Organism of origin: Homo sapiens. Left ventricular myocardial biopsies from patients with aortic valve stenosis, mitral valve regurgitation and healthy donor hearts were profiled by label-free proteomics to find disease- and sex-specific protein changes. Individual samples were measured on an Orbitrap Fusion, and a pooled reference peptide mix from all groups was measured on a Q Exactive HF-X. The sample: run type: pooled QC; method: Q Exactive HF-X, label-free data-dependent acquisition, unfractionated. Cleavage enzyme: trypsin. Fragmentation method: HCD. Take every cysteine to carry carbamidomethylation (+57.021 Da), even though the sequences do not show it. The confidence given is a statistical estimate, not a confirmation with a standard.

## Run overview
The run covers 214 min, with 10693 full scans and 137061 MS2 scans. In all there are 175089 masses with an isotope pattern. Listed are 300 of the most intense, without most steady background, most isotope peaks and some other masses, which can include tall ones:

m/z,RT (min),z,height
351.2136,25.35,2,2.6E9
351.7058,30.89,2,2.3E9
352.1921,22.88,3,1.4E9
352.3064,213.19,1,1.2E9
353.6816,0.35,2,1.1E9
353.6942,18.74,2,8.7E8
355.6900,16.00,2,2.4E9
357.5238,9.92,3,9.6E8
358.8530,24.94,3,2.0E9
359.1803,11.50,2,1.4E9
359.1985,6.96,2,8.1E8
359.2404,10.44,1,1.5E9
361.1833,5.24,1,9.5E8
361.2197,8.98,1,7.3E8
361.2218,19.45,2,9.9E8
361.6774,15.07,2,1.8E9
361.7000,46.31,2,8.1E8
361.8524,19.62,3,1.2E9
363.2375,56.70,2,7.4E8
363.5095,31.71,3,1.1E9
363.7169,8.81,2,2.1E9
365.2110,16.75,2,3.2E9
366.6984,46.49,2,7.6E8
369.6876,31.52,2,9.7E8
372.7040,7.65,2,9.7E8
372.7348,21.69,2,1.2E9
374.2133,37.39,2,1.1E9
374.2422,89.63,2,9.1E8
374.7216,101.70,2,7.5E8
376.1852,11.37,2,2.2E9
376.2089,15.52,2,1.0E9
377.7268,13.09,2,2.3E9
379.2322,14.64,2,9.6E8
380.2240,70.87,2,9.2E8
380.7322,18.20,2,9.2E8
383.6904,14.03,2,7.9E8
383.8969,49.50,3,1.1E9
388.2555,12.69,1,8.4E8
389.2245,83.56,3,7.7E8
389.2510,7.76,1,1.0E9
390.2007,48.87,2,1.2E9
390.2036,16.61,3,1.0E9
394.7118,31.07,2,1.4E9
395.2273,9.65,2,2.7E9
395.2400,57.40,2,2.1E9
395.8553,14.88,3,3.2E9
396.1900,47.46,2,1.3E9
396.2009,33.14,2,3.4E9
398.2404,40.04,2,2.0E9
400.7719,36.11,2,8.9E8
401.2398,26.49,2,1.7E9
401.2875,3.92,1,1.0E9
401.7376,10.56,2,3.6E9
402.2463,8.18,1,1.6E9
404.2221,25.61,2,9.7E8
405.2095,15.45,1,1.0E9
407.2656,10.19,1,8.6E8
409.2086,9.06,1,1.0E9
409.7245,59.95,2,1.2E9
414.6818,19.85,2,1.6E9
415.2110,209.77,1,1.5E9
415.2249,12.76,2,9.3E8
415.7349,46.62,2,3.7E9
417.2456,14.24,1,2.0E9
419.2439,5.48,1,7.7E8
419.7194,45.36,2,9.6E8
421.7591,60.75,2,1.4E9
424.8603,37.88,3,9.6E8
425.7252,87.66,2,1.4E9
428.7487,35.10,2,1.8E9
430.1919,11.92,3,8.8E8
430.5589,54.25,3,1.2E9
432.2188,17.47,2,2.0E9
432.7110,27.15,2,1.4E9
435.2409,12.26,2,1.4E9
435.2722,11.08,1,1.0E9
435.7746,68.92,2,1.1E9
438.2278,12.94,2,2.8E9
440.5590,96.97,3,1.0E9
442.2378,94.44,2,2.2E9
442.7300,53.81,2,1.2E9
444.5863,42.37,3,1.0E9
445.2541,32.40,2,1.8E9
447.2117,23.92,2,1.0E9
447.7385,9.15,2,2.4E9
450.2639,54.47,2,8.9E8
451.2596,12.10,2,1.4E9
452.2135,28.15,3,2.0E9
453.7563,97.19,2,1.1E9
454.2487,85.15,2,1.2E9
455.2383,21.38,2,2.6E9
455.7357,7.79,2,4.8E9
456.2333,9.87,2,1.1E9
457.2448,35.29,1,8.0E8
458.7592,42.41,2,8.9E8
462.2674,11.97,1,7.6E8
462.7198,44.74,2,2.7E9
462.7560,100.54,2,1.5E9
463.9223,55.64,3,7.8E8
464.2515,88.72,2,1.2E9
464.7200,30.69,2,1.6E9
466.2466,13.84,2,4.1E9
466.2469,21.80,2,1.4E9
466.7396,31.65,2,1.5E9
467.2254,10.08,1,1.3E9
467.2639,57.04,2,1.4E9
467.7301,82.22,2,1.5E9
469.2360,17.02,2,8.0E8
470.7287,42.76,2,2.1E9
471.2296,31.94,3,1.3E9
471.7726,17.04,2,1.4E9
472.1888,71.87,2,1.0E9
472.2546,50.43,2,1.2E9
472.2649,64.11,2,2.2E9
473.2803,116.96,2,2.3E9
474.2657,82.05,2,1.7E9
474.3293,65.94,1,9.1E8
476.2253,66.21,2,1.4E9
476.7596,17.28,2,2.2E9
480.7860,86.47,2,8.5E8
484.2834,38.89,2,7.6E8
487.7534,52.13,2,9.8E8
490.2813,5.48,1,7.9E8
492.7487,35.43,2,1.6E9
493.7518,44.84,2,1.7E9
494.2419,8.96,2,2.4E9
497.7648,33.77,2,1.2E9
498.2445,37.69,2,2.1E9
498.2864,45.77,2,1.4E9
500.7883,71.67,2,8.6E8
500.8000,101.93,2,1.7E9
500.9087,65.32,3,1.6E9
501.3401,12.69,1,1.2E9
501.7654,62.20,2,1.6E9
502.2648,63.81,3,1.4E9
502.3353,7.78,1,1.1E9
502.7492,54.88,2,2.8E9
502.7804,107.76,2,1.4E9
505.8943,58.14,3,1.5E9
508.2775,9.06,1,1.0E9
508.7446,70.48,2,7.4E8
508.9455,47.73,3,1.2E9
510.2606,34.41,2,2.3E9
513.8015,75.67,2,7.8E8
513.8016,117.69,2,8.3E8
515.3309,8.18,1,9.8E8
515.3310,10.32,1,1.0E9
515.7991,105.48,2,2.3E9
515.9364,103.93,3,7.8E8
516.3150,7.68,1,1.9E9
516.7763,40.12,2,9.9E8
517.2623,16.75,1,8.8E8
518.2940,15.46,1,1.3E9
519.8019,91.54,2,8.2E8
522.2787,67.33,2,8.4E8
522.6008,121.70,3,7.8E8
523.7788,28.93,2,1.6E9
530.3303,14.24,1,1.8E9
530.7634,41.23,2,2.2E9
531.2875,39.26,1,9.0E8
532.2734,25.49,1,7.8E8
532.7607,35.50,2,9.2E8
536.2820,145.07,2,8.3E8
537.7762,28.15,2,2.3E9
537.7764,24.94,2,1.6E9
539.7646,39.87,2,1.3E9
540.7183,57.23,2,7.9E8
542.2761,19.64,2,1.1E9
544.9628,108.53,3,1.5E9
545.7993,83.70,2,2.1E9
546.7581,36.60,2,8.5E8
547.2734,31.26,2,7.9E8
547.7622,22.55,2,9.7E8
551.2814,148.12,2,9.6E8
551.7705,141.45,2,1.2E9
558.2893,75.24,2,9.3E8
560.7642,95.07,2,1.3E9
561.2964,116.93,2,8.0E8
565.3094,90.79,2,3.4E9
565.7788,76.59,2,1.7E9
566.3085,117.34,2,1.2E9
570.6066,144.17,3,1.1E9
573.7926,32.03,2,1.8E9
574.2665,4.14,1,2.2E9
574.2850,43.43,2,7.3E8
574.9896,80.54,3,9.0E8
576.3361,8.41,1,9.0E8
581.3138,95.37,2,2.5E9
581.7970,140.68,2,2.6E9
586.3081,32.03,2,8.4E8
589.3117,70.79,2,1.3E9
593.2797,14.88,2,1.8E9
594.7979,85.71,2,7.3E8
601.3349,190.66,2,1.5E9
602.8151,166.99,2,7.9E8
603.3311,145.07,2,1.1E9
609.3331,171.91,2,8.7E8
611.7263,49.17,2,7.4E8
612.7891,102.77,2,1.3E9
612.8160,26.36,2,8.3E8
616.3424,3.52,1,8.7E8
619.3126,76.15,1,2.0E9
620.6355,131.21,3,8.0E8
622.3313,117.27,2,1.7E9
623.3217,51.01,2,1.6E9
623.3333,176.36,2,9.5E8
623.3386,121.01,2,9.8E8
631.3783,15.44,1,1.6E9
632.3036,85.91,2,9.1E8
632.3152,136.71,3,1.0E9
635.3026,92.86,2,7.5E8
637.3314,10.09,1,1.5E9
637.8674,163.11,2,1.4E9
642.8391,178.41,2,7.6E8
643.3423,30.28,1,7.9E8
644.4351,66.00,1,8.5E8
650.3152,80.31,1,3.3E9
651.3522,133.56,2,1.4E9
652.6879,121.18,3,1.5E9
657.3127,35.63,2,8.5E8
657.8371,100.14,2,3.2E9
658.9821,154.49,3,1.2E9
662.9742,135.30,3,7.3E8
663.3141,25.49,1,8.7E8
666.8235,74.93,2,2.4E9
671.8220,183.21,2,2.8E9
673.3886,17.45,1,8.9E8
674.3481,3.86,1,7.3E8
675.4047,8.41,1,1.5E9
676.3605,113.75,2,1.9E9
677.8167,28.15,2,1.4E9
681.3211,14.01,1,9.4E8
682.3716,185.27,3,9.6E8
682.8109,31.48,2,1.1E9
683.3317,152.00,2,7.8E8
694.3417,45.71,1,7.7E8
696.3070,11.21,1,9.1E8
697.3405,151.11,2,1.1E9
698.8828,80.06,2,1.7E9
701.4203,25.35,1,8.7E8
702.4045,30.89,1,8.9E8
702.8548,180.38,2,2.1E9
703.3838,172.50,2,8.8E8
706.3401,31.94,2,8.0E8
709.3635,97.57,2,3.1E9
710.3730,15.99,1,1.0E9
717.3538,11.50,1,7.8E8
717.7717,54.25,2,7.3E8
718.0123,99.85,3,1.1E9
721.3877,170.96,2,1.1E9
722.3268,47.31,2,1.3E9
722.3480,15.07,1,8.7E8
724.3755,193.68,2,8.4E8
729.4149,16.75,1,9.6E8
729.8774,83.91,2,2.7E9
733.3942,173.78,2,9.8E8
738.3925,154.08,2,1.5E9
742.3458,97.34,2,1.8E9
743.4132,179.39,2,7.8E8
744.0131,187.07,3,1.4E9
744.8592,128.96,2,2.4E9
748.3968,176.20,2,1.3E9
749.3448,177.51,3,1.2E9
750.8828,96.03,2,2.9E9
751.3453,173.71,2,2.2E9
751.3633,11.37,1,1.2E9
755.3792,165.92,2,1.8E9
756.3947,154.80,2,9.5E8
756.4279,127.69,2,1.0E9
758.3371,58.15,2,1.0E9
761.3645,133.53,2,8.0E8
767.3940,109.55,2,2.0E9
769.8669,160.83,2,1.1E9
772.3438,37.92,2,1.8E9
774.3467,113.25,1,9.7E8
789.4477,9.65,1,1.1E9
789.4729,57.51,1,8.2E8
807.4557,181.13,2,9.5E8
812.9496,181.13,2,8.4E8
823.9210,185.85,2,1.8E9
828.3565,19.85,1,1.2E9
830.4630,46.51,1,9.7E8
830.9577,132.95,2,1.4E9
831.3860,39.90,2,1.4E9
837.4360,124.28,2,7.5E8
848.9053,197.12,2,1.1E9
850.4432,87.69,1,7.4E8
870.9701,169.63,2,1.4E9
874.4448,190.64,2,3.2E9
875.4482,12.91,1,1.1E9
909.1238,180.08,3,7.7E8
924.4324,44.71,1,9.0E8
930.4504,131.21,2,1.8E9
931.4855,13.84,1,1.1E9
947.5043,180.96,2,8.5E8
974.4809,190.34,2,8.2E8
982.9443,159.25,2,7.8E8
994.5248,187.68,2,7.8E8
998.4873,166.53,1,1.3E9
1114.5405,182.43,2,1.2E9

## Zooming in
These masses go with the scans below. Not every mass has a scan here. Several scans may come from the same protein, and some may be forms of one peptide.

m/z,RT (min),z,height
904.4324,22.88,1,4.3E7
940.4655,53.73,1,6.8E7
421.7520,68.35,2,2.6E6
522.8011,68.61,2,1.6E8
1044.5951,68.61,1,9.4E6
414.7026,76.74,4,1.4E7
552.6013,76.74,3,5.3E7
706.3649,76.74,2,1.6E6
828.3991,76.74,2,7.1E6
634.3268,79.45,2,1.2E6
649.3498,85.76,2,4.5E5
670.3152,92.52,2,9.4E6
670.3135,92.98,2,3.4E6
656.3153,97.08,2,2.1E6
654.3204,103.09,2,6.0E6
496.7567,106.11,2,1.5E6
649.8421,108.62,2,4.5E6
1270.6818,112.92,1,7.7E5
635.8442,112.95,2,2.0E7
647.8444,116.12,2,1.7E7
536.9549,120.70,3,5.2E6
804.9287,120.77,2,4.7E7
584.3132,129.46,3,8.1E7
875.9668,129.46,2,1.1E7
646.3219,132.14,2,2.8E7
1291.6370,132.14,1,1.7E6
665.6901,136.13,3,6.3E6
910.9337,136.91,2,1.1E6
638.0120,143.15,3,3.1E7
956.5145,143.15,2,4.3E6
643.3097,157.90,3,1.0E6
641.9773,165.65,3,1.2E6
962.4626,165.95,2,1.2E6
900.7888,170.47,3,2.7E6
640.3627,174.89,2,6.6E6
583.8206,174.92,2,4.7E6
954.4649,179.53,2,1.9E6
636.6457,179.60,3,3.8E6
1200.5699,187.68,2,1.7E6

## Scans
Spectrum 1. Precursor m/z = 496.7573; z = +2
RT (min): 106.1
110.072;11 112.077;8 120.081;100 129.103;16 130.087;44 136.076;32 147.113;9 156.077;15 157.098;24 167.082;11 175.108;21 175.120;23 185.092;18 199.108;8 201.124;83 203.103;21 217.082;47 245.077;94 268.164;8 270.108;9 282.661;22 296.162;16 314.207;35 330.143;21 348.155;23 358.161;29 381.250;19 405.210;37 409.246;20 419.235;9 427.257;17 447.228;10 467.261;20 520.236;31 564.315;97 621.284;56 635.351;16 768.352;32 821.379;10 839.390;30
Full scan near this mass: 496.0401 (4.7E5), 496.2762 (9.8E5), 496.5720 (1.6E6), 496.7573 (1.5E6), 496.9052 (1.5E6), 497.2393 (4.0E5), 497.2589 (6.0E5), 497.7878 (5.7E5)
Putative peptide: DELAPPTLH
Match probability: 99%
Protein: Titin (TTN, Q8WZ42)
Annotated peaks: 156.08 -> y1 | 467.26 -> y4 | 564.32 -> y5 | 282.66 -> y5++ | 635.35 -> y6 | 245.08 -> b2 | 358.16 -> b3 | 217.08 -> a2 | 296.16 -> int PPT | 409.25 -> int PPTL | 110.07 -> imm(H)

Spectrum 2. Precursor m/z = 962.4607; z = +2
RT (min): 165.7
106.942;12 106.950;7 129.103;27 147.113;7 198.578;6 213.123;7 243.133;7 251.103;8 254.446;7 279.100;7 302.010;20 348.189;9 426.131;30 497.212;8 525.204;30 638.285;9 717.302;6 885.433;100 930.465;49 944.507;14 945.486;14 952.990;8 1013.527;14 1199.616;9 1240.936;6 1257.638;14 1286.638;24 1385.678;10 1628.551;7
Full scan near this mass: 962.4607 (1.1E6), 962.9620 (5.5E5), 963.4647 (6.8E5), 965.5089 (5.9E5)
Putative peptide: DYM(ox)VISWKPPLDDGGSK
Match probability: 99%
Protein: Titin (TTN, Q8WZ42)
Annotated peaks: 147.11 -> y1 | 348.19 -> y4 | 885.43 -> y9 | 1013.53 -> y10 | 1199.62 -> y11 | 1286.64 -> y12 | 279.10 -> b2 | 426.13 -> b3 | 525.20 -> b4 | 638.29 -> b5 | 129.10 -> y1-H2O | 251.10 -> a2 | 930.47 -> prec-CH4SO++

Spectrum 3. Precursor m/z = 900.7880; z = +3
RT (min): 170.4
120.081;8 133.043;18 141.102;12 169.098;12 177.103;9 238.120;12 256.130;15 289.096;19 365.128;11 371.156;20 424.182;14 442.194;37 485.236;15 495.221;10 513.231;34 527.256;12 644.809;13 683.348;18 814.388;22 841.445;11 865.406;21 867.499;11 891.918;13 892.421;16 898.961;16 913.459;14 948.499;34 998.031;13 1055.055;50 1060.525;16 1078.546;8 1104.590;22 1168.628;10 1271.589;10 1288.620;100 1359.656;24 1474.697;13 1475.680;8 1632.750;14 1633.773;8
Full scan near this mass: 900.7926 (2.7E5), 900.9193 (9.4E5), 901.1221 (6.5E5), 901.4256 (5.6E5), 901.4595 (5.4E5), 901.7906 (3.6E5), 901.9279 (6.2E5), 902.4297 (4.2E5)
Putative peptide: GFCQVNVVDRPGPPVGPVSFDEVTK
Match probability: 90%
Protein: Titin (TTN, Q8WZ42)
Annotated peaks: 1078.55 -> y10 | 841.45 -> y16++ | 898.96 -> y17++ | 948.50 -> y18++ | 998.03 -> y19++ | 1055.06 -> y20++ | 1104.59 -> y21++ | 1168.63 -> y22++ | 365.13 -> b3 | 1060.53 -> y10-H2O | 177.10 -> a2 | 120.08 -> imm(F) | 133.04 -> imm(C(cam))

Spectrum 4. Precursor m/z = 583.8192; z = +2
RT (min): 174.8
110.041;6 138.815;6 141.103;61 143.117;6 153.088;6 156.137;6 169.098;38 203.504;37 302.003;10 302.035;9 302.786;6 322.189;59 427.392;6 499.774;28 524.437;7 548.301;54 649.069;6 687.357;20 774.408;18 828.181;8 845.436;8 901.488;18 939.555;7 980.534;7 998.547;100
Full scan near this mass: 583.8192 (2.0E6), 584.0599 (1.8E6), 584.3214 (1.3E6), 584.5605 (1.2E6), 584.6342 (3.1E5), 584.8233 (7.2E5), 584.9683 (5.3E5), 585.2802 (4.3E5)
Putative peptide: APPTLHLDFR
Match probability: 99%
Protein: Titin (TTN, Q8WZ42)
Annotated peaks: 322.19 -> y2 | 687.36 -> y5 | 901.49 -> y7 | 998.55 -> y8 | 499.77 -> y8++ | 548.30 -> y9++ | 169.10 -> b2 | 980.53 -> y8-H2O | 141.10 -> a2

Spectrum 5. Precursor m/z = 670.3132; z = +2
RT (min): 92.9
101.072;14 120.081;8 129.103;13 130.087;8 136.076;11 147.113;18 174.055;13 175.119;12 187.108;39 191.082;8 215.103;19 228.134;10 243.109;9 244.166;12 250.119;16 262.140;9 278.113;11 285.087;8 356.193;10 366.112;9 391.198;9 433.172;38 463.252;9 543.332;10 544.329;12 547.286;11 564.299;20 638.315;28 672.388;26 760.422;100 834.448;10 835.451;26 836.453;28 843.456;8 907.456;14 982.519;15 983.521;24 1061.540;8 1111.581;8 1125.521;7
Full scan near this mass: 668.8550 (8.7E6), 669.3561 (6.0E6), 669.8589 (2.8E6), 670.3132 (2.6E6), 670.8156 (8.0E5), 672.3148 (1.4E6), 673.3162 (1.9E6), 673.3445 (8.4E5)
Putative peptide: DVW(diox)M(ox)PVTSASAK
Match probability: 90%
Protein: Titin (TTN, Q8WZ42)
Annotated peaks: 147.11 -> y1 | 463.25 -> y5 | 564.30 -> y6 | 760.42 -> y8 | 907.46 -> y9 | 1125.52 -> y10 | 215.10 -> b2 | 433.17 -> b3 | 129.10 -> y1-H2O | 130.09 -> y1-NH3 | 843.46 -> y9-CH4SO | 187.11 -> a2 | 638.32 -> prec-CH4SO++ | 366.11 -> int W(diox)M(ox)

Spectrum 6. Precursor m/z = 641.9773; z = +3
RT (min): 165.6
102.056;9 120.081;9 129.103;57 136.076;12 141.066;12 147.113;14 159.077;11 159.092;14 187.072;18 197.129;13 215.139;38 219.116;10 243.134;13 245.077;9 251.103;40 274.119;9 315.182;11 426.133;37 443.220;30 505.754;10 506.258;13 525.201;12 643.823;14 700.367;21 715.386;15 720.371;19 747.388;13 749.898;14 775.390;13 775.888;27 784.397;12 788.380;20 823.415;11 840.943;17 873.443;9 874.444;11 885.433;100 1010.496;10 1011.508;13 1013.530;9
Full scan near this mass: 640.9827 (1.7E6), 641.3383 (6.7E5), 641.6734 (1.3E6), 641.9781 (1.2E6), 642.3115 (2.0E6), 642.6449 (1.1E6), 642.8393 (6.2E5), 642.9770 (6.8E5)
The same neutral mass as scan 2, at another charge and at about the same time. The peaks in common include that scan's b3, b4, y1, y9 and y10.
Putative peptide: DYM(ox)VISWKPPLDDGGSK
Match probability: 99%
Protein: Titin (TTN, Q8WZ42)
Annotated peaks: 147.11 -> y1 | 788.38 -> y8 | 885.43 -> y9 | 443.22 -> y9++ | 1013.53 -> y10 | 643.82 -> y12++ | 700.37 -> y13++ | 749.90 -> y14++ | 823.42 -> y15++ | 426.13 -> b3 | 525.20 -> b4 | 129.10 -> y1-H2O | 251.10 -> a2 | 274.12 -> int SW | 315.18 -> int WK | 136.08 -> imm(Y) | 159.09 -> imm(W)

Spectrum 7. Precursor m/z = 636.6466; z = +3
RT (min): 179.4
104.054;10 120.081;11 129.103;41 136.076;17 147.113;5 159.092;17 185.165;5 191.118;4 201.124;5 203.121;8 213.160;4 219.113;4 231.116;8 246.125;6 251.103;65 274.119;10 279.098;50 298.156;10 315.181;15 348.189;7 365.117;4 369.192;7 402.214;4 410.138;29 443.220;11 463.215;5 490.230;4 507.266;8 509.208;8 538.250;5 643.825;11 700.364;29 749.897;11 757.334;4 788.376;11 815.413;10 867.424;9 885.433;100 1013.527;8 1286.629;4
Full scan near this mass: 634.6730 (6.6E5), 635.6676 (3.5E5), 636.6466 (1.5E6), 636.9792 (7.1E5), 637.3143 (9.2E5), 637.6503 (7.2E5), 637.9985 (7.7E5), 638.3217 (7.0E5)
Against scan 2, the neutral mass is about 15.99 Da lighter. Recurring here: that scan's b2, y1, y4, y9, y10 and y12. Moved by the same mass: scan 2's b3 to 410.14, b4 to 509.21.
Putative peptide: DYMVISWKPPLDDGGSK
Match probability: 99%
Protein: Titin (TTN, Q8WZ42)
Annotated peaks: 147.11 -> y1 | 348.19 -> y4 | 463.22 -> y5 | 788.38 -> y8 | 885.43 -> y9 | 443.22 -> y9++ | 1013.53 -> y10 | 507.27 -> y10++ | 1286.63 -> y12 | 643.83 -> y12++ | 700.36 -> y13++ | 749.90 -> y14++ | 815.41 -> y15++ | 279.10 -> b2 | 410.14 -> b3 | 509.21 -> b4 | 129.10 -> y1-H2O | 867.42 -> y9-H2O | 251.10 -> a2 | 185.17 -> int VI-CO | 201.12 -> int IS | 203.12 -> int MV-CO | 213.16 -> int VI | 231.12 -> int MV | 246.13 -> int SW-CO | 274.12 -> int SW | 315.18 -> int WK | 402.21 -> int SWK | 538.25 -> int PPLDD | 104.05 -> imm(M) | 136.08 -> imm(Y) | 159.09 -> imm(W)

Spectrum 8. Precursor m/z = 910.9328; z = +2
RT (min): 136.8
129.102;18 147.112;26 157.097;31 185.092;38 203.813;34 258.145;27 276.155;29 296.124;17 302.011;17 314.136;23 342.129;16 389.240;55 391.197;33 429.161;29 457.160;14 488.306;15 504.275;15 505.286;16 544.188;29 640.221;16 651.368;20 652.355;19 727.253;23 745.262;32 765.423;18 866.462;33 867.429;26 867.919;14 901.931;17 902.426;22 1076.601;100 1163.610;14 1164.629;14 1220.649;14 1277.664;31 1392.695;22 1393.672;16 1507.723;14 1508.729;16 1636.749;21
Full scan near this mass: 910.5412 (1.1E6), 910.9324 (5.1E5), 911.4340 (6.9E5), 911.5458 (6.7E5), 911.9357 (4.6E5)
Putative peptide: SPEDDGGSPITNYVIEK
Match probability: 99%
Protein: Titin (TTN, Q8WZ42)
Annotated peaks: 147.11 -> y1 | 276.16 -> y2 | 389.24 -> y3 | 488.31 -> y4 | 651.37 -> y5 | 765.42 -> y6 | 866.46 -> y7 | 1076.60 -> y9 | 1220.65 -> y11 | 1277.66 -> y12 | 1392.70 -> y13 | 1507.72 -> y14 | 1636.75 -> y15 | 185.09 -> b2 | 314.14 -> b3 | 429.16 -> b4 | 544.19 -> b5 | 745.26 -> b8 | 129.10 -> y1-H2O | 258.15 -> y2-H2O | 296.12 -> b3-H2O | 640.22 -> b7-H2O | 727.25 -> b8-H2O | 157.10 -> a2 | 901.93 -> prec-H2O++ | 902.43 -> prec-NH3++ | 342.13 -> int PED | 1508.73 -> y14 isotope

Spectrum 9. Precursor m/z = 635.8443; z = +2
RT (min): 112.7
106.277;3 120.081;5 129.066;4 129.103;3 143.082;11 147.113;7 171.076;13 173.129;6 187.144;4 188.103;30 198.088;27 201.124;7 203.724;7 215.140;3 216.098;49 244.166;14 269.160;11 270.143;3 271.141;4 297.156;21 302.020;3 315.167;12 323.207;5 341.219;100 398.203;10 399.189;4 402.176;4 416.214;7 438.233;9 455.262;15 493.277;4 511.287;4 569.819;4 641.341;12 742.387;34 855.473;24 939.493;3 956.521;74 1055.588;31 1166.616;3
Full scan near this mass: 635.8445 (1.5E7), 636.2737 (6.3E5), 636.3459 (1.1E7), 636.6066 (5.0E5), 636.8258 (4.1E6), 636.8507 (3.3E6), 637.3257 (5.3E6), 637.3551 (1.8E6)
Putative peptide: NTVTLTWNPPK
Match probability: 99%
Protein: Titin (TTN, Q8WZ42)
Annotated peaks: 147.11 -> y1 | 244.17 -> y2 | 341.22 -> y3 | 455.26 -> y4 | 641.34 -> y5 | 742.39 -> y6 | 855.47 -> y7 | 956.52 -> y8 | 1055.59 -> y9 | 216.10 -> b2 | 315.17 -> b3 | 416.21 -> b4 | 129.10 -> y1-H2O | 323.21 -> y3-H2O | 438.23 -> y4-NH3 | 939.49 -> y8-NH3 | 569.82 -> y10-H2O++ | 198.09 -> b2-H2O | 297.16 -> b3-H2O | 398.20 -> b4-H2O | 399.19 -> b4-NH3 | 511.29 -> b5-H2O | 188.10 -> a2 | 173.13 -> int TV-CO | 187.14 -> int TL-CO | 201.12 -> int TV | 215.14 -> int TL | 402.18 -> int TWN

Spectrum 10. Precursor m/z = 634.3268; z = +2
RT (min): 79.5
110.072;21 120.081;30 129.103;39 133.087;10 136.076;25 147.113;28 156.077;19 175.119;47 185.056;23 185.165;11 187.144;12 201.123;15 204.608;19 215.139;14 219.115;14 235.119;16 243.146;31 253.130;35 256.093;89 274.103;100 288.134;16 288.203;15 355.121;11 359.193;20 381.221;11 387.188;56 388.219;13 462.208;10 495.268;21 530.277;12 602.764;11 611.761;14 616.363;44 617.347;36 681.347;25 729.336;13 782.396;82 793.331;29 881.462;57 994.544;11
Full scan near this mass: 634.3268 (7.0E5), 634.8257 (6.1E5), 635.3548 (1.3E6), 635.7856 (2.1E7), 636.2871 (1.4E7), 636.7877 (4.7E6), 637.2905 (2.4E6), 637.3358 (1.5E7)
Putative peptide: DSALVTWNKPH
Match probability: 99%
Protein: Titin (TTN, Q8WZ42)
Annotated peaks: 156.08 -> y1 | 253.13 -> y2 | 381.22 -> y3 | 495.27 -> y4 | 681.35 -> y5 | 782.40 -> y6 | 881.46 -> y7 | 994.54 -> y8 | 274.10 -> b3 | 387.19 -> b4 | 235.12 -> y2-H2O | 185.06 -> b2-H2O | 256.09 -> b3-H2O | 359.19 -> a4 | 201.12 -> int VT | 243.15 -> int NK | 288.13 -> int TW | 110.07 -> imm(H)

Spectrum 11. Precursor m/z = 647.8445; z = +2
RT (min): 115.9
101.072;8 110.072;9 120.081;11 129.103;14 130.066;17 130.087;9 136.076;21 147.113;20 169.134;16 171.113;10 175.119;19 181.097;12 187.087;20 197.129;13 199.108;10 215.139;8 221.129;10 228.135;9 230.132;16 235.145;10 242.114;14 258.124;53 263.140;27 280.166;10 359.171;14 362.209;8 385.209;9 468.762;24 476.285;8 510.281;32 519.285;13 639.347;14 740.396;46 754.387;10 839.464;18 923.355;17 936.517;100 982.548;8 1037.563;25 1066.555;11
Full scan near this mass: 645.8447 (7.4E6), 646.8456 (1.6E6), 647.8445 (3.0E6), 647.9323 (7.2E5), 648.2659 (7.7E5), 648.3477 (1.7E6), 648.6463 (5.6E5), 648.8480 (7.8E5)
Putative peptide: AWTPVTYTVTR
Match probability: 99%
Protein: Titin (TTN, Q8WZ42)
Annotated peaks: 175.12 -> y1 | 476.29 -> y4 | 639.35 -> y5 | 740.40 -> y6 | 839.46 -> y7 | 936.52 -> y8 | 468.76 -> y8++ | 1037.56 -> y9 | 519.29 -> y9++ | 258.12 -> b2 | 359.17 -> b3 | 510.28 -> y9-H2O++ | 230.13 -> a2 | 169.13 -> int PV-CO | 171.11 -> int TP-CO | 181.10 -> int TP-H2O | 197.13 -> int PV | 199.11 -> int TP | 136.08 -> imm(Y)

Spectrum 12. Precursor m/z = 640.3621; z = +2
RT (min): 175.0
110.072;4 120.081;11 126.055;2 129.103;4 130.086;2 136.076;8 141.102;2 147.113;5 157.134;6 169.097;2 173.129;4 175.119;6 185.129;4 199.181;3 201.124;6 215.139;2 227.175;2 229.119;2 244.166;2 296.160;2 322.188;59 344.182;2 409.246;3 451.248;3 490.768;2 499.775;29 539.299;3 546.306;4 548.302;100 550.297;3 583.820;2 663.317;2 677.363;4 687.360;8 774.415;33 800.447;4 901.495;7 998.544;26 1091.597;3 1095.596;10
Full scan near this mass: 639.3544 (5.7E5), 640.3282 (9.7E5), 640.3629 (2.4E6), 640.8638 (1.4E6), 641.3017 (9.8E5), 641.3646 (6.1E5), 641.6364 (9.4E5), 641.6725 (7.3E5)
Against scan 4, this peptide measures about 113.09 Da heavier. The two peak together, so the shorter may have broken off the longer in the ion source. Shared peaks include scan 4's y2, y5, y7, y8, y8++ and y9++.
Putative peptide: LAPPTLHLDFR
Match probability: 99%
Protein: Titin (TTN, Q8WZ42)
Annotated peaks: 175.12 -> y1 | 322.19 -> y2 | 550.30 -> y4 | 687.36 -> y5 | 344.18 -> y5++ | 800.45 -> y6 | 901.50 -> y7 | 451.25 -> y7++ | 998.54 -> y8 | 499.78 -> y8++ | 1095.60 -> y9 | 548.30 -> y9++ | 583.82 -> y10++ | 185.13 -> b2 | 490.77 -> y8-H2O++ | 539.30 -> y9-H2O++ | 157.13 -> a2 | 141.10 -> int AP-CO | 169.10 -> int AP | 201.12 -> int LD-CO | 215.14 -> int TL | 229.12 -> int LD | 296.16 -> int PPT | 409.25 -> int PPTL | 546.31 -> int PPTLH | 677.36 -> int PTLHLD | 110.07 -> imm(H) | 120.08 -> imm(F)

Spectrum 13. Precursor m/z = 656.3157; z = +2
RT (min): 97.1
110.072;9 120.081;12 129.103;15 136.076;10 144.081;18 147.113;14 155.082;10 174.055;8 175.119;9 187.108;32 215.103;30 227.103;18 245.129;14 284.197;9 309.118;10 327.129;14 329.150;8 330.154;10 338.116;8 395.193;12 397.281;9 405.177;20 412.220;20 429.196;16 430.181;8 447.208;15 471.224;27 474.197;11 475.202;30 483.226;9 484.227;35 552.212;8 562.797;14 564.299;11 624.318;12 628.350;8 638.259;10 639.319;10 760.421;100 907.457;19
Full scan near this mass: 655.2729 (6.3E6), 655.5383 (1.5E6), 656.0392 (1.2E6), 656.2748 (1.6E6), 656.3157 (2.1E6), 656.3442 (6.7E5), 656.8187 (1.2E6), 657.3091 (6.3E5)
Putative peptide: DVW(kyn)M(ox)PVTSASAK
Match probability: 40%
Competing matches: something unlisted - 60%
Protein: Titin (TTN, Q8WZ42), if the peptide is right
Annotated peaks: 147.11 -> y1 | 564.30 -> y6 | 760.42 -> y8 | 907.46 -> y9 | 215.10 -> b2 | 405.18 -> b3 | 552.21 -> b4 | 129.10 -> y1-H2O | 187.11 -> a2 | 624.32 -> prec-CH4SO++

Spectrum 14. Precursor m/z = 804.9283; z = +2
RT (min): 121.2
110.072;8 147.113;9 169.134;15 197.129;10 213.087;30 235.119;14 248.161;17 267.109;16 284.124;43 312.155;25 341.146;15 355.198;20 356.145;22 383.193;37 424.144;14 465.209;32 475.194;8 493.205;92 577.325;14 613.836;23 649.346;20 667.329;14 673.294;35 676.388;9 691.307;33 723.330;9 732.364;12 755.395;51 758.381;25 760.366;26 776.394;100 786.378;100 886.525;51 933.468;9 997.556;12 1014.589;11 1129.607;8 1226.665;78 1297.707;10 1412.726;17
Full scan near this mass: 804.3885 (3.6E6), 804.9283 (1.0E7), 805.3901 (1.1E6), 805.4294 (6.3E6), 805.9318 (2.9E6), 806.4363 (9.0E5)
Putative peptide: VPDAPDQPIVTEVTK
Match probability: 99%
Protein: Titin (TTN, Q8WZ42)
Annotated peaks: 147.11 -> y1 | 248.16 -> y2 | 577.33 -> y5 | 676.39 -> y6 | 886.53 -> y8 | 1014.59 -> y9 | 1129.61 -> y10 | 1226.67 -> y11 | 613.84 -> y11++ | 1297.71 -> y12 | 1412.73 -> y13 | 755.40 -> y14++ | 197.13 -> b2 | 312.16 -> b3 | 383.19 -> b4 | 723.33 -> b7 | 933.47 -> b9 | 997.56 -> y9-NH3 | 169.13 -> a2 | 355.20 -> a4 | 284.12 -> int PDA | 341.15 -> int PDQ

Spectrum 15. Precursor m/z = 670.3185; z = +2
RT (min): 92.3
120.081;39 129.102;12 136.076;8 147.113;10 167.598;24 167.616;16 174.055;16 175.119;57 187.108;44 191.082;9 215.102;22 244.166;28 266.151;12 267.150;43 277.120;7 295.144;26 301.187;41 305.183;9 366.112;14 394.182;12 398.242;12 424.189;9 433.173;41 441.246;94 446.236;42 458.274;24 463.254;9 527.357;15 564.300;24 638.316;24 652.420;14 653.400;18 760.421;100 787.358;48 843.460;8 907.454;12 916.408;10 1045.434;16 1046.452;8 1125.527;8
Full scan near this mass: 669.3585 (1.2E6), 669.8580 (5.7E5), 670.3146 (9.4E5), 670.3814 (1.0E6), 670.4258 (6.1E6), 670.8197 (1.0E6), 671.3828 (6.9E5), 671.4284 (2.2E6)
Same precursor as scan 5. Recurring here: scan 5's b2, b3, y1, y5, y6, y8, y9 and y10.
Putative peptide: DVW(diox)M(ox)PVTSASAK
Match probability: 90%
Protein: Titin (TTN, Q8WZ42)
Annotated peaks: 147.11 -> y1 | 305.18 -> y3 | 463.25 -> y5 | 564.30 -> y6 | 760.42 -> y8 | 907.45 -> y9 | 1125.53 -> y10 | 215.10 -> b2 | 433.17 -> b3 | 129.10 -> y1-H2O | 843.46 -> y9-CH4SO | 187.11 -> a2 | 638.32 -> prec-CH4SO++

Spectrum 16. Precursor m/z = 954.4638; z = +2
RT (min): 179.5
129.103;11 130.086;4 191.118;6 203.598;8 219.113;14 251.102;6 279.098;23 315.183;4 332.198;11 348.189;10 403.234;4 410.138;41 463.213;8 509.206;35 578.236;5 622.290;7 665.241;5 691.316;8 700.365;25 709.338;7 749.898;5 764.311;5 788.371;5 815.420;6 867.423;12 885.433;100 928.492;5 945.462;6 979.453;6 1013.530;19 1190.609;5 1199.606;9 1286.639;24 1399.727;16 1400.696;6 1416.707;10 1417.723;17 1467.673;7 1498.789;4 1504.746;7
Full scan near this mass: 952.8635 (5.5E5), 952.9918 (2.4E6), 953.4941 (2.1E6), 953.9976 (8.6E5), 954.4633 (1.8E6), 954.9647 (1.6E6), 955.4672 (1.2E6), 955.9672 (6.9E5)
Same neutral mass as scan 7, in a different charge state and at about the same time. The peaks in common include that scan's y5, y8, y9, y10, y12, y13++, y14++ and y15++.
Putative peptide: DYMVISWKPPLDDGGSK
Match probability: 99%
Protein: Titin (TTN, Q8WZ42)
Annotated peaks: 348.19 -> y4 | 463.21 -> y5 | 578.24 -> y6 | 788.37 -> y8 | 885.43 -> y9 | 1013.53 -> y10 | 1199.61 -> y11 | 1286.64 -> y12 | 1399.73 -> y13 | 700.37 -> y13++ | 1498.79 -> y14 | 749.90 -> y14++ | 815.42 -> y15++ | 279.10 -> b2 | 410.14 -> b3 | 509.21 -> b4 | 622.29 -> b5 | 129.10 -> y1-H2O | 130.09 -> y1-NH3 | 867.42 -> y9-H2O | 251.10 -> a2 | 945.46 -> prec-H2O++ | 315.18 -> int WK

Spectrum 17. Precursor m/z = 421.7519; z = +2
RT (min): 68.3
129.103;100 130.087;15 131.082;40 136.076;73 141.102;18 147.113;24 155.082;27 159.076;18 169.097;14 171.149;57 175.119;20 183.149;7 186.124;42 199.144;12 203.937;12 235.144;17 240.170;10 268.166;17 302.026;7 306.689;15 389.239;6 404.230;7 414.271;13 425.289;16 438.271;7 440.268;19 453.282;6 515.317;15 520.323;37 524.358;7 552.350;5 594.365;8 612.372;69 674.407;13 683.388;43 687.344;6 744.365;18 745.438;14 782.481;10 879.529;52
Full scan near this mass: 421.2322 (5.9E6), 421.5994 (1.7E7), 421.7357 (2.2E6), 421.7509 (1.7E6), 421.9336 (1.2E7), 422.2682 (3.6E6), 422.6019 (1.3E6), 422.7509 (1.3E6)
Putative peptide: PATLALEK
Match probability: 65%
Competing matches: something unlisted - 35%
Protein: Titin (TTN, Q8WZ42), if the peptide is right
Annotated peaks: 147.11 -> y1 | 389.24 -> y3 | 674.41 -> y6 | 745.44 -> y7 | 169.10 -> b2 | 129.10 -> y1-H2O | 130.09 -> y1-NH3 | 141.10 -> a2

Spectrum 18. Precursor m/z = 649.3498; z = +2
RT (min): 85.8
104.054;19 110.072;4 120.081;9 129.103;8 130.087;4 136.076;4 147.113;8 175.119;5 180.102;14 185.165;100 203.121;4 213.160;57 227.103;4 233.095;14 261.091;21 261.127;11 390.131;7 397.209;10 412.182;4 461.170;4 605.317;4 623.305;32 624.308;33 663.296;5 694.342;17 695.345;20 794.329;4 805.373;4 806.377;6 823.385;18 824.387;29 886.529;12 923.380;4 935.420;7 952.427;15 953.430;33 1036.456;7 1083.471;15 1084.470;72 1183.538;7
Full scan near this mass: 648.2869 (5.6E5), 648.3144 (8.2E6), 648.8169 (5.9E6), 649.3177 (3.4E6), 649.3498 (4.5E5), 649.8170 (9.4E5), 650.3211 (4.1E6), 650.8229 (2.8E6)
Putative peptide: APDQPIVTEVTK
Match probability: 25%
Competing matches: something unlisted - 75%
Protein: Titin (TTN, Q8WZ42), if the peptide is right
Annotated peaks: 147.11 -> y1 | 886.53 -> y8 | 412.18 -> b4 | 129.10 -> y1-H2O | 130.09 -> y1-NH3 | 605.32 -> y11-NH3++

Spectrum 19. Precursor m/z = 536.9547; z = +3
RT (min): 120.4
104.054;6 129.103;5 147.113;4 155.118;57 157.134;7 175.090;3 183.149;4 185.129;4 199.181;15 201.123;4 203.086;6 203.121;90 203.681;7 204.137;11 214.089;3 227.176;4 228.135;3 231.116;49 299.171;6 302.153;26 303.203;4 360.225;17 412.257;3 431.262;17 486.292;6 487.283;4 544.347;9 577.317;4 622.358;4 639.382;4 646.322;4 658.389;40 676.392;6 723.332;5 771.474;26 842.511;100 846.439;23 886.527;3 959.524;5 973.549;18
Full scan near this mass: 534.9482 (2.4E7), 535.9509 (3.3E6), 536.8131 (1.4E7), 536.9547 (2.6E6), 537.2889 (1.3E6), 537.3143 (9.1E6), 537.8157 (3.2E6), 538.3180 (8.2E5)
Same neutral mass as scan 14, in a different charge state. Shared peaks include that scan's b7, y1, y5, y6 and y8.
Putative peptide: VPDAPDQPIVTEVTK
Match probability: 90%
Protein: Titin (TTN, Q8WZ42)
Annotated peaks: 147.11 -> y1 | 577.32 -> y5 | 676.39 -> y6 | 886.53 -> y8 | 723.33 -> b7 | 129.10 -> y1-H2O

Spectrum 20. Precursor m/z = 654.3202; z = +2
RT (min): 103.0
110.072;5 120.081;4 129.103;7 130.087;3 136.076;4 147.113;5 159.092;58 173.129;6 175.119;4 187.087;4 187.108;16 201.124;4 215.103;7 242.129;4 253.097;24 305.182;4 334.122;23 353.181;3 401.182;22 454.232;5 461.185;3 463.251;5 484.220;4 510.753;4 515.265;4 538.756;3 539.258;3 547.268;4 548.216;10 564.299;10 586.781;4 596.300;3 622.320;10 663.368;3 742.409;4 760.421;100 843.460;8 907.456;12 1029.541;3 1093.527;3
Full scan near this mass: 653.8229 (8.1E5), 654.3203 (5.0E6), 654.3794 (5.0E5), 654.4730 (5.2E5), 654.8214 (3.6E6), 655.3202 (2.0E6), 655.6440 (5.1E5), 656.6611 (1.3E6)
Compared with scan 5, the neutral mass is about 31.99 Da lighter. Shared peaks include scan 5's b2, y1, y5, y6, y8 and y9. Shifted by that mass: that scan's b3 to 401.18, y10 to 1093.53.
Putative peptide: DVWM(ox)PVTSASAK
Match probability: 99%
Protein: Titin (TTN, Q8WZ42)
Annotated peaks: 147.11 -> y1 | 305.18 -> y3 | 463.25 -> y5 | 564.30 -> y6 | 663.37 -> y7 | 760.42 -> y8 | 907.46 -> y9 | 454.23 -> y9++ | 1093.53 -> y10 | 547.27 -> y10++ | 215.10 -> b2 | 401.18 -> b3 | 548.22 -> b4 | 129.10 -> y1-H2O | 130.09 -> y1-NH3 | 201.12 -> y2-NH3 | 742.41 -> y8-H2O | 843.46 -> y9-CH4SO | 1029.54 -> y10-CH4SO | 538.76 -> y10-NH3++ | 484.22 -> b4-CH4SO | 187.11 -> a2 | 622.32 -> prec-CH4SO++ | 334.12 -> int WM(ox) | 159.09 -> imm(W) | 539.26 -> y10-NH3++ isotope

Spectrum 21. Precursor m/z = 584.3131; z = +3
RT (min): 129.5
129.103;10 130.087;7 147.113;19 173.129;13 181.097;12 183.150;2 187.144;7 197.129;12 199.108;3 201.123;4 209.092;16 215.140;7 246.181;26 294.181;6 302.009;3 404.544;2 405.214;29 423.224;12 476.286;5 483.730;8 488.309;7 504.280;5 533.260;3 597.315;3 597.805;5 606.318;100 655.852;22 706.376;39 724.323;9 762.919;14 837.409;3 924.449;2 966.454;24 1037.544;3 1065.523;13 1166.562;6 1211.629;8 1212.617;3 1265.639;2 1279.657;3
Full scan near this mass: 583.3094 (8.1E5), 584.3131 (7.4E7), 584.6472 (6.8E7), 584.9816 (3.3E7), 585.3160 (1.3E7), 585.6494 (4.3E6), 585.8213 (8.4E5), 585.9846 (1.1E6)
Putative peptide: EPITVPERPEDLEVK
Match probability: 99%
Protein: Titin (TTN, Q8WZ42)
Annotated peaks: 147.11 -> y1 | 246.18 -> y2 | 488.31 -> y4 | 1211.63 -> y10 | 606.32 -> y10++ | 655.85 -> y11++ | 706.38 -> y12++ | 762.92 -> y13++ | 129.10 -> y1-H2O | 130.09 -> y1-NH3 | 597.32 -> y10-H2O++ | 597.81 -> y10-NH3++ | 209.09 -> b2-H2O | 423.22 -> b4-H2O | 199.11 -> a2 | 173.13 -> int TV-CO | 187.14 -> int IT-CO | 197.13 -> int VP | 201.12 -> int TV | 215.14 -> int IT | 724.32 -> int PERPED

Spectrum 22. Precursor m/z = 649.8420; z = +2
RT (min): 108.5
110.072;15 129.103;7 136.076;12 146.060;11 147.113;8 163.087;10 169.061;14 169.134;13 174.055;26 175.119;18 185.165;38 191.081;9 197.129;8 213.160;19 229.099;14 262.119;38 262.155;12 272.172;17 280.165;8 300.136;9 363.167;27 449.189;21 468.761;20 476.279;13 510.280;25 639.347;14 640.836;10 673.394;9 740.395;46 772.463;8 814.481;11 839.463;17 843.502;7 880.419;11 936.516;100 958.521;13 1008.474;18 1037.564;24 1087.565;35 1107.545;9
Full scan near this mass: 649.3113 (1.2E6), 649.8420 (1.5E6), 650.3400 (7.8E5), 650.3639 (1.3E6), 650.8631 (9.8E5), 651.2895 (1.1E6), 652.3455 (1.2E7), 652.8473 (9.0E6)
Compared with scan 11, this peptide measures about 3.99 Da heavier. Recurring here: scan 11's y1, y4, y5, y6, y7, y8, y8++ and y9. Moved by the same mass: that scan's b2 to 262.12, b3 to 363.17.
Putative peptide: AW(kyn)TPVTYTVTR
Match probability: 85%
Competing matches: something unlisted - 15%
Protein: Titin (TTN, Q8WZ42)
Annotated peaks: 175.12 -> y1 | 476.28 -> y4 | 639.35 -> y5 | 740.40 -> y6 | 839.46 -> y7 | 936.52 -> y8 | 468.76 -> y8++ | 1037.56 -> y9 | 262.12 -> b2 | 363.17 -> b3 | 510.28 -> y9-H2O++ | 640.84 -> prec-H2O++ | 169.13 -> int PV-CO | 197.13 -> int PV | 136.08 -> imm(Y)

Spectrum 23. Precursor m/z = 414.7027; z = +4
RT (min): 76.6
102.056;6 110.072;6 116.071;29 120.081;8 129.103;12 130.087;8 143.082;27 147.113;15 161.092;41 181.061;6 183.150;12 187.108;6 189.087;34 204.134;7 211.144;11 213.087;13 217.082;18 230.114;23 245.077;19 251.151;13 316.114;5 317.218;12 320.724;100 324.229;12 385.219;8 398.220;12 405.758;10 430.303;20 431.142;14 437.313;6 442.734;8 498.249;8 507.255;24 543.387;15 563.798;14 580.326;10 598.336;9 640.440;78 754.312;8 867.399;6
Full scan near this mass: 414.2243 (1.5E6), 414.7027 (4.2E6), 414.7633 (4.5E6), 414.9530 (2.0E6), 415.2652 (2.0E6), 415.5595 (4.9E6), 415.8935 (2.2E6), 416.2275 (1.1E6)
Putative peptide: DEADVLEDDRTHIK
Match probability: 99%
Protein: Titin (TTN, Q8WZ42)
Annotated peaks: 147.11 -> y1 | 385.22 -> y6++ | 442.73 -> y7++ | 507.26 -> y8++ | 563.80 -> y9++ | 245.08 -> b2 | 316.11 -> b3 | 431.14 -> b4 | 129.10 -> y1-H2O | 130.09 -> y1-NH3 | 498.25 -> y8-H2O++ | 217.08 -> a2 | 102.06 -> imm(E) | 110.07 -> imm(H)

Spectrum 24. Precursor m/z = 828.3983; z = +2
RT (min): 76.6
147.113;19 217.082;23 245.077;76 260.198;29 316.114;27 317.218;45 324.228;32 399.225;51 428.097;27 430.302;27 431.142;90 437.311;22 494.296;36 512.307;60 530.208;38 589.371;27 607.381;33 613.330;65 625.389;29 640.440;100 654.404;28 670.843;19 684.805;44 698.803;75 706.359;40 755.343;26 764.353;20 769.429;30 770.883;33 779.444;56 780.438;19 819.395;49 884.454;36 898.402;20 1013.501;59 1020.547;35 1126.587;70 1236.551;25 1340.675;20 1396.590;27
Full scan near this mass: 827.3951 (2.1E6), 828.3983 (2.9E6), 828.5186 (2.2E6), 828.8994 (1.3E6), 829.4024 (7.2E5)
The same neutral mass as scan 23, at another charge and at about the same time. The peaks in common include scan 23's b2, b3, b4 and y1.
Putative peptide: DEADVLEDDRTHIK
Match probability: 99%
Protein: Titin (TTN, Q8WZ42)
Annotated peaks: 147.11 -> y1 | 260.20 -> y2 | 654.40 -> y5 | 769.43 -> y6 | 884.45 -> y7 | 1013.50 -> y8 | 1126.59 -> y9 | 613.33 -> y10++ | 1340.68 -> y11 | 670.84 -> y11++ | 706.36 -> y12++ | 770.88 -> y13++ | 245.08 -> b2 | 316.11 -> b3 | 431.14 -> b4 | 530.21 -> b5 | 1396.59 -> b12 | 698.80 -> b12++ | 755.34 -> b13++ | 217.08 -> a2 | 819.40 -> prec-H2O++ | 399.23 -> int ADVL

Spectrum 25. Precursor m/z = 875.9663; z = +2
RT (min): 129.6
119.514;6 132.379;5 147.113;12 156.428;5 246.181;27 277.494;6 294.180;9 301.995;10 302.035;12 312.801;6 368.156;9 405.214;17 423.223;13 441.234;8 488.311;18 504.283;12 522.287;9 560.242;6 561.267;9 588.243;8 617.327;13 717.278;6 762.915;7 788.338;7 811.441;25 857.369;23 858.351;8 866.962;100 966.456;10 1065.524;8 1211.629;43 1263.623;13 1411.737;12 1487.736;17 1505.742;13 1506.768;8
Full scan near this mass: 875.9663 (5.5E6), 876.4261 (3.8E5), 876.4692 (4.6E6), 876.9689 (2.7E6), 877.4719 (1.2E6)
The same neutral mass as scan 21, in a different charge state and at about the same time. Recurring here: scan 21's y1, y2, y4, y10 and y13++.
Putative peptide: EPITVPERPEDLEVK
Match probability: 99%
Protein: Titin (TTN, Q8WZ42)
Annotated peaks: 147.11 -> y1 | 246.18 -> y2 | 488.31 -> y4 | 1211.63 -> y10 | 1411.74 -> y12 | 762.92 -> y13++ | 811.44 -> y14++ | 441.23 -> b4 | 1263.62 -> b11 | 1505.74 -> b13 | 423.22 -> b4-H2O | 522.29 -> b5-H2O | 1487.74 -> b13-H2O | 866.96 -> prec-H2O++

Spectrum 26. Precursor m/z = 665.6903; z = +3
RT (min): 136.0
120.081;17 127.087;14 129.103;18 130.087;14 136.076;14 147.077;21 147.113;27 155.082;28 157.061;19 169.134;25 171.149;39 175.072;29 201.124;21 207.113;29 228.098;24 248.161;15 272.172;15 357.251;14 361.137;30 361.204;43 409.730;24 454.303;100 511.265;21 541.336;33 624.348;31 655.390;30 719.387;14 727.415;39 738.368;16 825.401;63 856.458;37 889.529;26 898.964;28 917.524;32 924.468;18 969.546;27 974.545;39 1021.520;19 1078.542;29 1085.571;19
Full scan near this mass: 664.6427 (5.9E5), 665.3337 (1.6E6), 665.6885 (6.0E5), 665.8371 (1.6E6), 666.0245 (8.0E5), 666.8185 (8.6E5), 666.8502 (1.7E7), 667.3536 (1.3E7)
Putative peptide: VVDRPGPPVGPVSFDEVTK
Match probability: 99%
Protein: Titin (TTN, Q8WZ42)
Annotated peaks: 147.11 -> y1 | 248.16 -> y2 | 738.37 -> y6 | 825.40 -> y7 | 924.47 -> y8 | 1021.52 -> y9 | 511.27 -> y9++ | 1078.54 -> y10 | 898.96 -> y17++ | 624.35 -> b6 | 361.20 -> b7++ | 409.73 -> b8++ | 917.52 -> b9 | 974.55 -> b10 | 129.10 -> y1-H2O | 130.09 -> y1-NH3 | 171.15 -> a2 | 889.53 -> a9 | 127.09 -> int PG-CO | 155.08 -> int PG | 201.12 -> int VT | 120.08 -> imm(F)

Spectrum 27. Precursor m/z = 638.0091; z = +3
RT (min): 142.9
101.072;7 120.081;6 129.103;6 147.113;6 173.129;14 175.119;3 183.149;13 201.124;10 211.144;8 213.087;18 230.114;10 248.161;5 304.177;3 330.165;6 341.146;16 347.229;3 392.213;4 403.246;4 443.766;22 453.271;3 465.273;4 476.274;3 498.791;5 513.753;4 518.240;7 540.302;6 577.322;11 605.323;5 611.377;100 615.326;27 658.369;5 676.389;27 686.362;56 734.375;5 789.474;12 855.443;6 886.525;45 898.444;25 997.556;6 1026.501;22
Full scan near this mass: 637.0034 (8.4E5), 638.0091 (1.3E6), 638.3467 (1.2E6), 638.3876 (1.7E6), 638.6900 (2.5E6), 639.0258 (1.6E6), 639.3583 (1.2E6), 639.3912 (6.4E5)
Relative to scan 19, this peptide measures about 303.16 Da heavier. The peaks in common include that scan's y1, y5, y6 and y8. Shifted by that mass: that scan's b7 to 1026.50 (b9 here).
Putative peptide: FRVPDAPDQPIVTEVTK
Match probability: 99%
Protein: Titin (TTN, Q8WZ42)
Annotated peaks: 147.11 -> y1 | 248.16 -> y2 | 347.23 -> y3 | 476.27 -> y4 | 577.32 -> y5 | 676.39 -> y6 | 789.47 -> y7 | 886.53 -> y8 | 443.77 -> y8++ | 304.18 -> b2 | 403.25 -> b3 | 615.33 -> b5 | 686.36 -> b6 | 392.21 -> b7++ | 898.44 -> b8 | 1026.50 -> b9 | 513.75 -> b9++ | 129.10 -> y1-H2O | 997.56 -> y9-NH3 | 498.79 -> y9-H2O++ | 605.32 -> y11-NH3++ | 658.37 -> a6 | 173.13 -> int VT-CO | 183.15 -> int PI-CO | 201.12 -> int VT | 211.14 -> int PI | 213.09 -> int PD | 330.17 -> int VTE | 341.15 -> int PDQ | 540.30 -> int PIVTE | 101.07 -> imm(Q) | 120.08 -> imm(F)

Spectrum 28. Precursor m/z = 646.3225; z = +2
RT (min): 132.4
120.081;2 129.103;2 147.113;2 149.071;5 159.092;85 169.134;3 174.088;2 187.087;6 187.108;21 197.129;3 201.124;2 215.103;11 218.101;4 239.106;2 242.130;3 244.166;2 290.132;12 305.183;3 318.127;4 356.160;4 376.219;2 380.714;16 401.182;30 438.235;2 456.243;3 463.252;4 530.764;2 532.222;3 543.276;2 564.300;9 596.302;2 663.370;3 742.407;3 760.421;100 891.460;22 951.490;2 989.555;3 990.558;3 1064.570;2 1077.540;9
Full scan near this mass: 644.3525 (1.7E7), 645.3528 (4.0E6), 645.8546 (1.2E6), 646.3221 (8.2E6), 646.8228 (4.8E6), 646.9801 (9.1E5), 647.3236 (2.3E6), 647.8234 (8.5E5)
Against scan 20, the neutral mass is about 16.00 Da lighter. Shared peaks include that scan's b2, b3, y1, y3, y5, y6, y7 and y8. Shifted by that mass: scan 20's b4 to 532.22, y9 to 891.46, y10 to 1077.54.
Putative peptide: DVWMPVTSASAK
Match probability: 99%
Protein: Titin (TTN, Q8WZ42)
Annotated peaks: 147.11 -> y1 | 305.18 -> y3 | 376.22 -> y4 | 463.25 -> y5 | 564.30 -> y6 | 663.37 -> y7 | 760.42 -> y8 | 380.71 -> y8++ | 891.46 -> y9 | 1077.54 -> y10 | 215.10 -> b2 | 401.18 -> b3 | 532.22 -> b4 | 129.10 -> y1-H2O | 201.12 -> y2-NH3 | 742.41 -> y8-H2O | 530.76 -> y10-NH3++ | 187.11 -> a2 | 169.13 -> int PV-CO | 197.13 -> int PV | 290.13 -> int WM-CO | 318.13 -> int WM | 456.24 -> int PVTSA | 543.28 -> int PVTSAS | 159.09 -> imm(W)

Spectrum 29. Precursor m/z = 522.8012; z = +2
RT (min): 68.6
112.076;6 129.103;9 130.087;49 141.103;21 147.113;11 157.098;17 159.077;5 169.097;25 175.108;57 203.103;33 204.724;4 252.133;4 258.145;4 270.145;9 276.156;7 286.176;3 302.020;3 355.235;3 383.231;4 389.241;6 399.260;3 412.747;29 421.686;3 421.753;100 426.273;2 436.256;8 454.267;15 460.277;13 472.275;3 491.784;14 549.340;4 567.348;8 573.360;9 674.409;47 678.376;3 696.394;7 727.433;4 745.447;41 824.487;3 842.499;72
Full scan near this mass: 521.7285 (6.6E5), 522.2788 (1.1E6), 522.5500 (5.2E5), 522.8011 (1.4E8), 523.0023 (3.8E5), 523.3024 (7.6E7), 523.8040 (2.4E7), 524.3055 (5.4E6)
Putative peptide: TTPATLALEK
Match probability: 99%
Protein: Titin (TTN, Q8WZ42)
Annotated peaks: 147.11 -> y1 | 276.16 -> y2 | 389.24 -> y3 | 460.28 -> y4 | 573.36 -> y5 | 674.41 -> y6 | 745.45 -> y7 | 842.50 -> y8 | 421.75 -> y8++ | 472.28 -> y9++ | 203.10 -> b2 | 129.10 -> y1-H2O | 130.09 -> y1-NH3 | 258.15 -> y2-H2O | 727.43 -> y7-H2O | 824.49 -> y8-H2O | 412.75 -> y8-H2O++ | 175.11 -> a2 | 141.10 -> int PA-CO | 169.10 -> int PA | 252.13 -> int TPA-H2O | 270.15 -> int TPA | 286.18 -> int ATL | 383.23 -> int PATL | 399.26 -> int TLAL | 454.27 -> int PATLA | 567.35 -> int PATLAL

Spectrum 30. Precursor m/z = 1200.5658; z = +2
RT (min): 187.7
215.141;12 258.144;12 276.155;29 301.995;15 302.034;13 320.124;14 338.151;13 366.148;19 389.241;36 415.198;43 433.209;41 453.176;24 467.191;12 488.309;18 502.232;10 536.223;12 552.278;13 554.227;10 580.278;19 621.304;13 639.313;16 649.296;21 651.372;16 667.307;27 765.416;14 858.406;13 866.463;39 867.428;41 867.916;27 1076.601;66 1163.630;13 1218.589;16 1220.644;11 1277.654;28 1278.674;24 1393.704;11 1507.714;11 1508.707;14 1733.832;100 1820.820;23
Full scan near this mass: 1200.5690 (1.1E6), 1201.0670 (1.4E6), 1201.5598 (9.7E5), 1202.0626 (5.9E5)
Relative to scan 8, the neutral mass is about 579.27 Da heavier. Shared peaks include scan 8's y3, y4, y5, y6, y7, y9, y11 and y14.
Putative peptide: LTW(diox)FSPEDDGGSPITNYVIEK
Match probability: 90%
Protein: Titin (TTN, Q8WZ42)
Annotated peaks: 276.16 -> y2 | 389.24 -> y3 | 488.31 -> y4 | 651.37 -> y5 | 765.42 -> y6 | 866.46 -> y7 | 1076.60 -> y9 | 1163.63 -> y10 | 1220.64 -> y11 | 1507.71 -> y14 | 1733.83 -> y16 | 867.43 -> y16++ | 215.14 -> b2 | 433.21 -> b3 | 580.28 -> b4 | 667.31 -> b5 | 258.14 -> y2-H2O | 858.41 -> y16-H2O++ | 415.20 -> b3-H2O | 649.30 -> b5-H2O | 639.31 -> a5 | 320.12 -> int TW(diox) | 338.15 -> int W(diox)F-CO | 366.15 -> int W(diox)F | 453.18 -> int W(diox)FS | 467.19 -> int TW(diox)F | 554.23 -> int TW(diox)FS | 1508.71 -> y14 isotope

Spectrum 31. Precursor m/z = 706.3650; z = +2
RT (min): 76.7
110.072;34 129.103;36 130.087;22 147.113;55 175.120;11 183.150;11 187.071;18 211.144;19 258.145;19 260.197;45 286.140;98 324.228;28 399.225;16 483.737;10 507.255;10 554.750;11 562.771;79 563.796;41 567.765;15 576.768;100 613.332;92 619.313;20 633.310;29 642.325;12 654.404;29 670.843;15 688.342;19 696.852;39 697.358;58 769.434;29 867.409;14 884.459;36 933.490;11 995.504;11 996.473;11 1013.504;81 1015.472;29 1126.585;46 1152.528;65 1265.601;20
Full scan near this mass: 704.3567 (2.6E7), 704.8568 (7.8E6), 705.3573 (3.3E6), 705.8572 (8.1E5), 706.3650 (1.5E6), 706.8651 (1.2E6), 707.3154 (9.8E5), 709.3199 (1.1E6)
Compared with scan 23, this peptide measures about 244.07 Da lighter. The two peak together, so the shorter may have broken off the longer in the ion source. The peaks in common include scan 23's y1, y8++ and y9++. Moved by the same mass: scan 23's b4 to 187.07 (b2 here).
Putative peptide: ADVLEDDRTHIK
Match probability: 99%
Protein: Titin (TTN, Q8WZ42)
Annotated peaks: 147.11 -> y1 | 260.20 -> y2 | 654.40 -> y5 | 769.43 -> y6 | 884.46 -> y7 | 1013.50 -> y8 | 507.26 -> y8++ | 1126.59 -> y9 | 563.80 -> y9++ | 613.33 -> y10++ | 670.84 -> y11++ | 187.07 -> b2 | 286.14 -> b3 | 399.23 -> b4 | 1015.47 -> b9 | 1152.53 -> b10 | 576.77 -> b10++ | 633.31 -> b11++ | 129.10 -> y1-H2O | 130.09 -> y1-NH3 | 996.47 -> y8-NH3 | 567.77 -> b10-H2O++ | 258.15 -> a3 | 697.36 -> prec-H2O++ | 110.07 -> imm(H)

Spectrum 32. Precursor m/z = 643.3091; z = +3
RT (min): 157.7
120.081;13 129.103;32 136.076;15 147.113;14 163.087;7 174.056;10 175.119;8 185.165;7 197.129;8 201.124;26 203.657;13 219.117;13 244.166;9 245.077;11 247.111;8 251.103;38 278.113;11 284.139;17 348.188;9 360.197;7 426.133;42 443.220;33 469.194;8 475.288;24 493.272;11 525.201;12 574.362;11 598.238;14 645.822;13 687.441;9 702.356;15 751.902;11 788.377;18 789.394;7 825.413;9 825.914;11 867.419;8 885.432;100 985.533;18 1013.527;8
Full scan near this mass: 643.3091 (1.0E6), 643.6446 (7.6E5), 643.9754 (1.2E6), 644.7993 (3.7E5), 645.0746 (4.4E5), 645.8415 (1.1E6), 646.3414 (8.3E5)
Relative to scan 6, the neutral mass is about 4.00 Da heavier. The peaks in common include that scan's b3, b4, y1, y8, y9, y9++ and y10. Moved by the same mass, divided by the ion's charge: that scan's y12++ to 645.82, y13++ to 702.36, y14++ to 751.90, y15++ to 825.41.
Putative peptide: DYM(ox)VISW(kyn)KPPLDDGGSK
Match probability: 90%
Protein: Titin (TTN, Q8WZ42)
Annotated peaks: 147.11 -> y1 | 348.19 -> y4 | 788.38 -> y8 | 885.43 -> y9 | 443.22 -> y9++ | 1013.53 -> y10 | 645.82 -> y12++ | 702.36 -> y13++ | 751.90 -> y14++ | 825.41 -> y15++ | 426.13 -> b3 | 525.20 -> b4 | 129.10 -> y1-H2O | 867.42 -> y9-H2O | 251.10 -> a2 | 201.12 -> int IS | 219.12 -> int M(ox)V-CO | 247.11 -> int M(ox)V | 278.11 -> int SW(kyn) | 360.20 -> int M(ox)VI | 136.08 -> imm(Y) | 825.91 -> y15++ isotope

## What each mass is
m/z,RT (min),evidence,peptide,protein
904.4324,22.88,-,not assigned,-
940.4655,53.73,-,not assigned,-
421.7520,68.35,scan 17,PATLALEK (uncertain),"TTN, if the peptide is right"
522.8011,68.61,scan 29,TTPATLALEK,TTN
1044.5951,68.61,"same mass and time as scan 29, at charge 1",TTPATLALEK,TTN
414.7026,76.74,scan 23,DEADVLEDDRTHIK,TTN
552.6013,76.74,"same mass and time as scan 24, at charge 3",DEADVLEDDRTHIK,TTN
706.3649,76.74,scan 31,ADVLEDDRTHIK,TTN
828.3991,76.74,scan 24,DEADVLEDDRTHIK,TTN
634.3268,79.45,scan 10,DSALVTWNKPH,TTN
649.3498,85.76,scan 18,APDQPIVTEVTK (only a guess),"TTN, if the peptide is right"
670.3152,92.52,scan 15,DVW(diox)M(ox)PVTSASAK,TTN
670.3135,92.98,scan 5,DVW(diox)M(ox)PVTSASAK,TTN
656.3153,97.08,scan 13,DVW(kyn)M(ox)PVTSASAK (only a guess),"TTN, if the peptide is right"
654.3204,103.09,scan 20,DVWM(ox)PVTSASAK,TTN
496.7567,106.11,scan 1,DELAPPTLH,TTN
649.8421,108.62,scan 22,AW(kyn)TPVTYTVTR,TTN
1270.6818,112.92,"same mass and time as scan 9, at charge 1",NTVTLTWNPPK,TTN
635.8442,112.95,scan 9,NTVTLTWNPPK,TTN
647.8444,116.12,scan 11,AWTPVTYTVTR,TTN
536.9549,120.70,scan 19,VPDAPDQPIVTEVTK,TTN
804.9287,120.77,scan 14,VPDAPDQPIVTEVTK,TTN
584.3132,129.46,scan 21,EPITVPERPEDLEVK,TTN
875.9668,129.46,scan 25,EPITVPERPEDLEVK,TTN
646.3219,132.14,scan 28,DVWMPVTSASAK,TTN
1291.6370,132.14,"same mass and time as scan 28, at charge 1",DVWMPVTSASAK,TTN
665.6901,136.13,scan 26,VVDRPGPPVGPVSFDEVTK,TTN
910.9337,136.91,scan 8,SPEDDGGSPITNYVIEK,TTN
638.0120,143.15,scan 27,FRVPDAPDQPIVTEVTK,TTN
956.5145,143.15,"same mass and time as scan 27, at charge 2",FRVPDAPDQPIVTEVTK,TTN
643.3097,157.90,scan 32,DYM(ox)VISW(kyn)KPPLDDGGSK,TTN
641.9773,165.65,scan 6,DYM(ox)VISWKPPLDDGGSK,TTN
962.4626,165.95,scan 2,DYM(ox)VISWKPPLDDGGSK,TTN
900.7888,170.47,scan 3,GFCQVNVVDRPGPPVGPVSFDEVTK,TTN
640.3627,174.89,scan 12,LAPPTLHLDFR,TTN
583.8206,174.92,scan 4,APPTLHLDFR,TTN
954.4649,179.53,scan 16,DYMVISWKPPLDDGGSK,TTN
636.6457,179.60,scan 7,DYMVISWKPPLDDGGSK,TTN
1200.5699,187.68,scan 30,LTW(diox)FSPEDDGGSPITNYVIEK,TTN

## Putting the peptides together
- Scans 1, 2, 3, 4, 5, 6, 7, 8, 9, 10, 11, 12, 14, 15, 16, 19, 20, 21, 22, 23, 24, 25, 26, 27, 28, 29, 30, 31 and 32: 18 peptides of Titin (TTN, Q8WZ42). These scans cover residues 17562-17582, 17589-17599, 17639-17653, 17658-17668, 17740-17752, 17782-17805, 17829-17870, 17884-17895 and 17936-17963 of its 34350 residues. Scans 13, 17 and 18 may belong here too.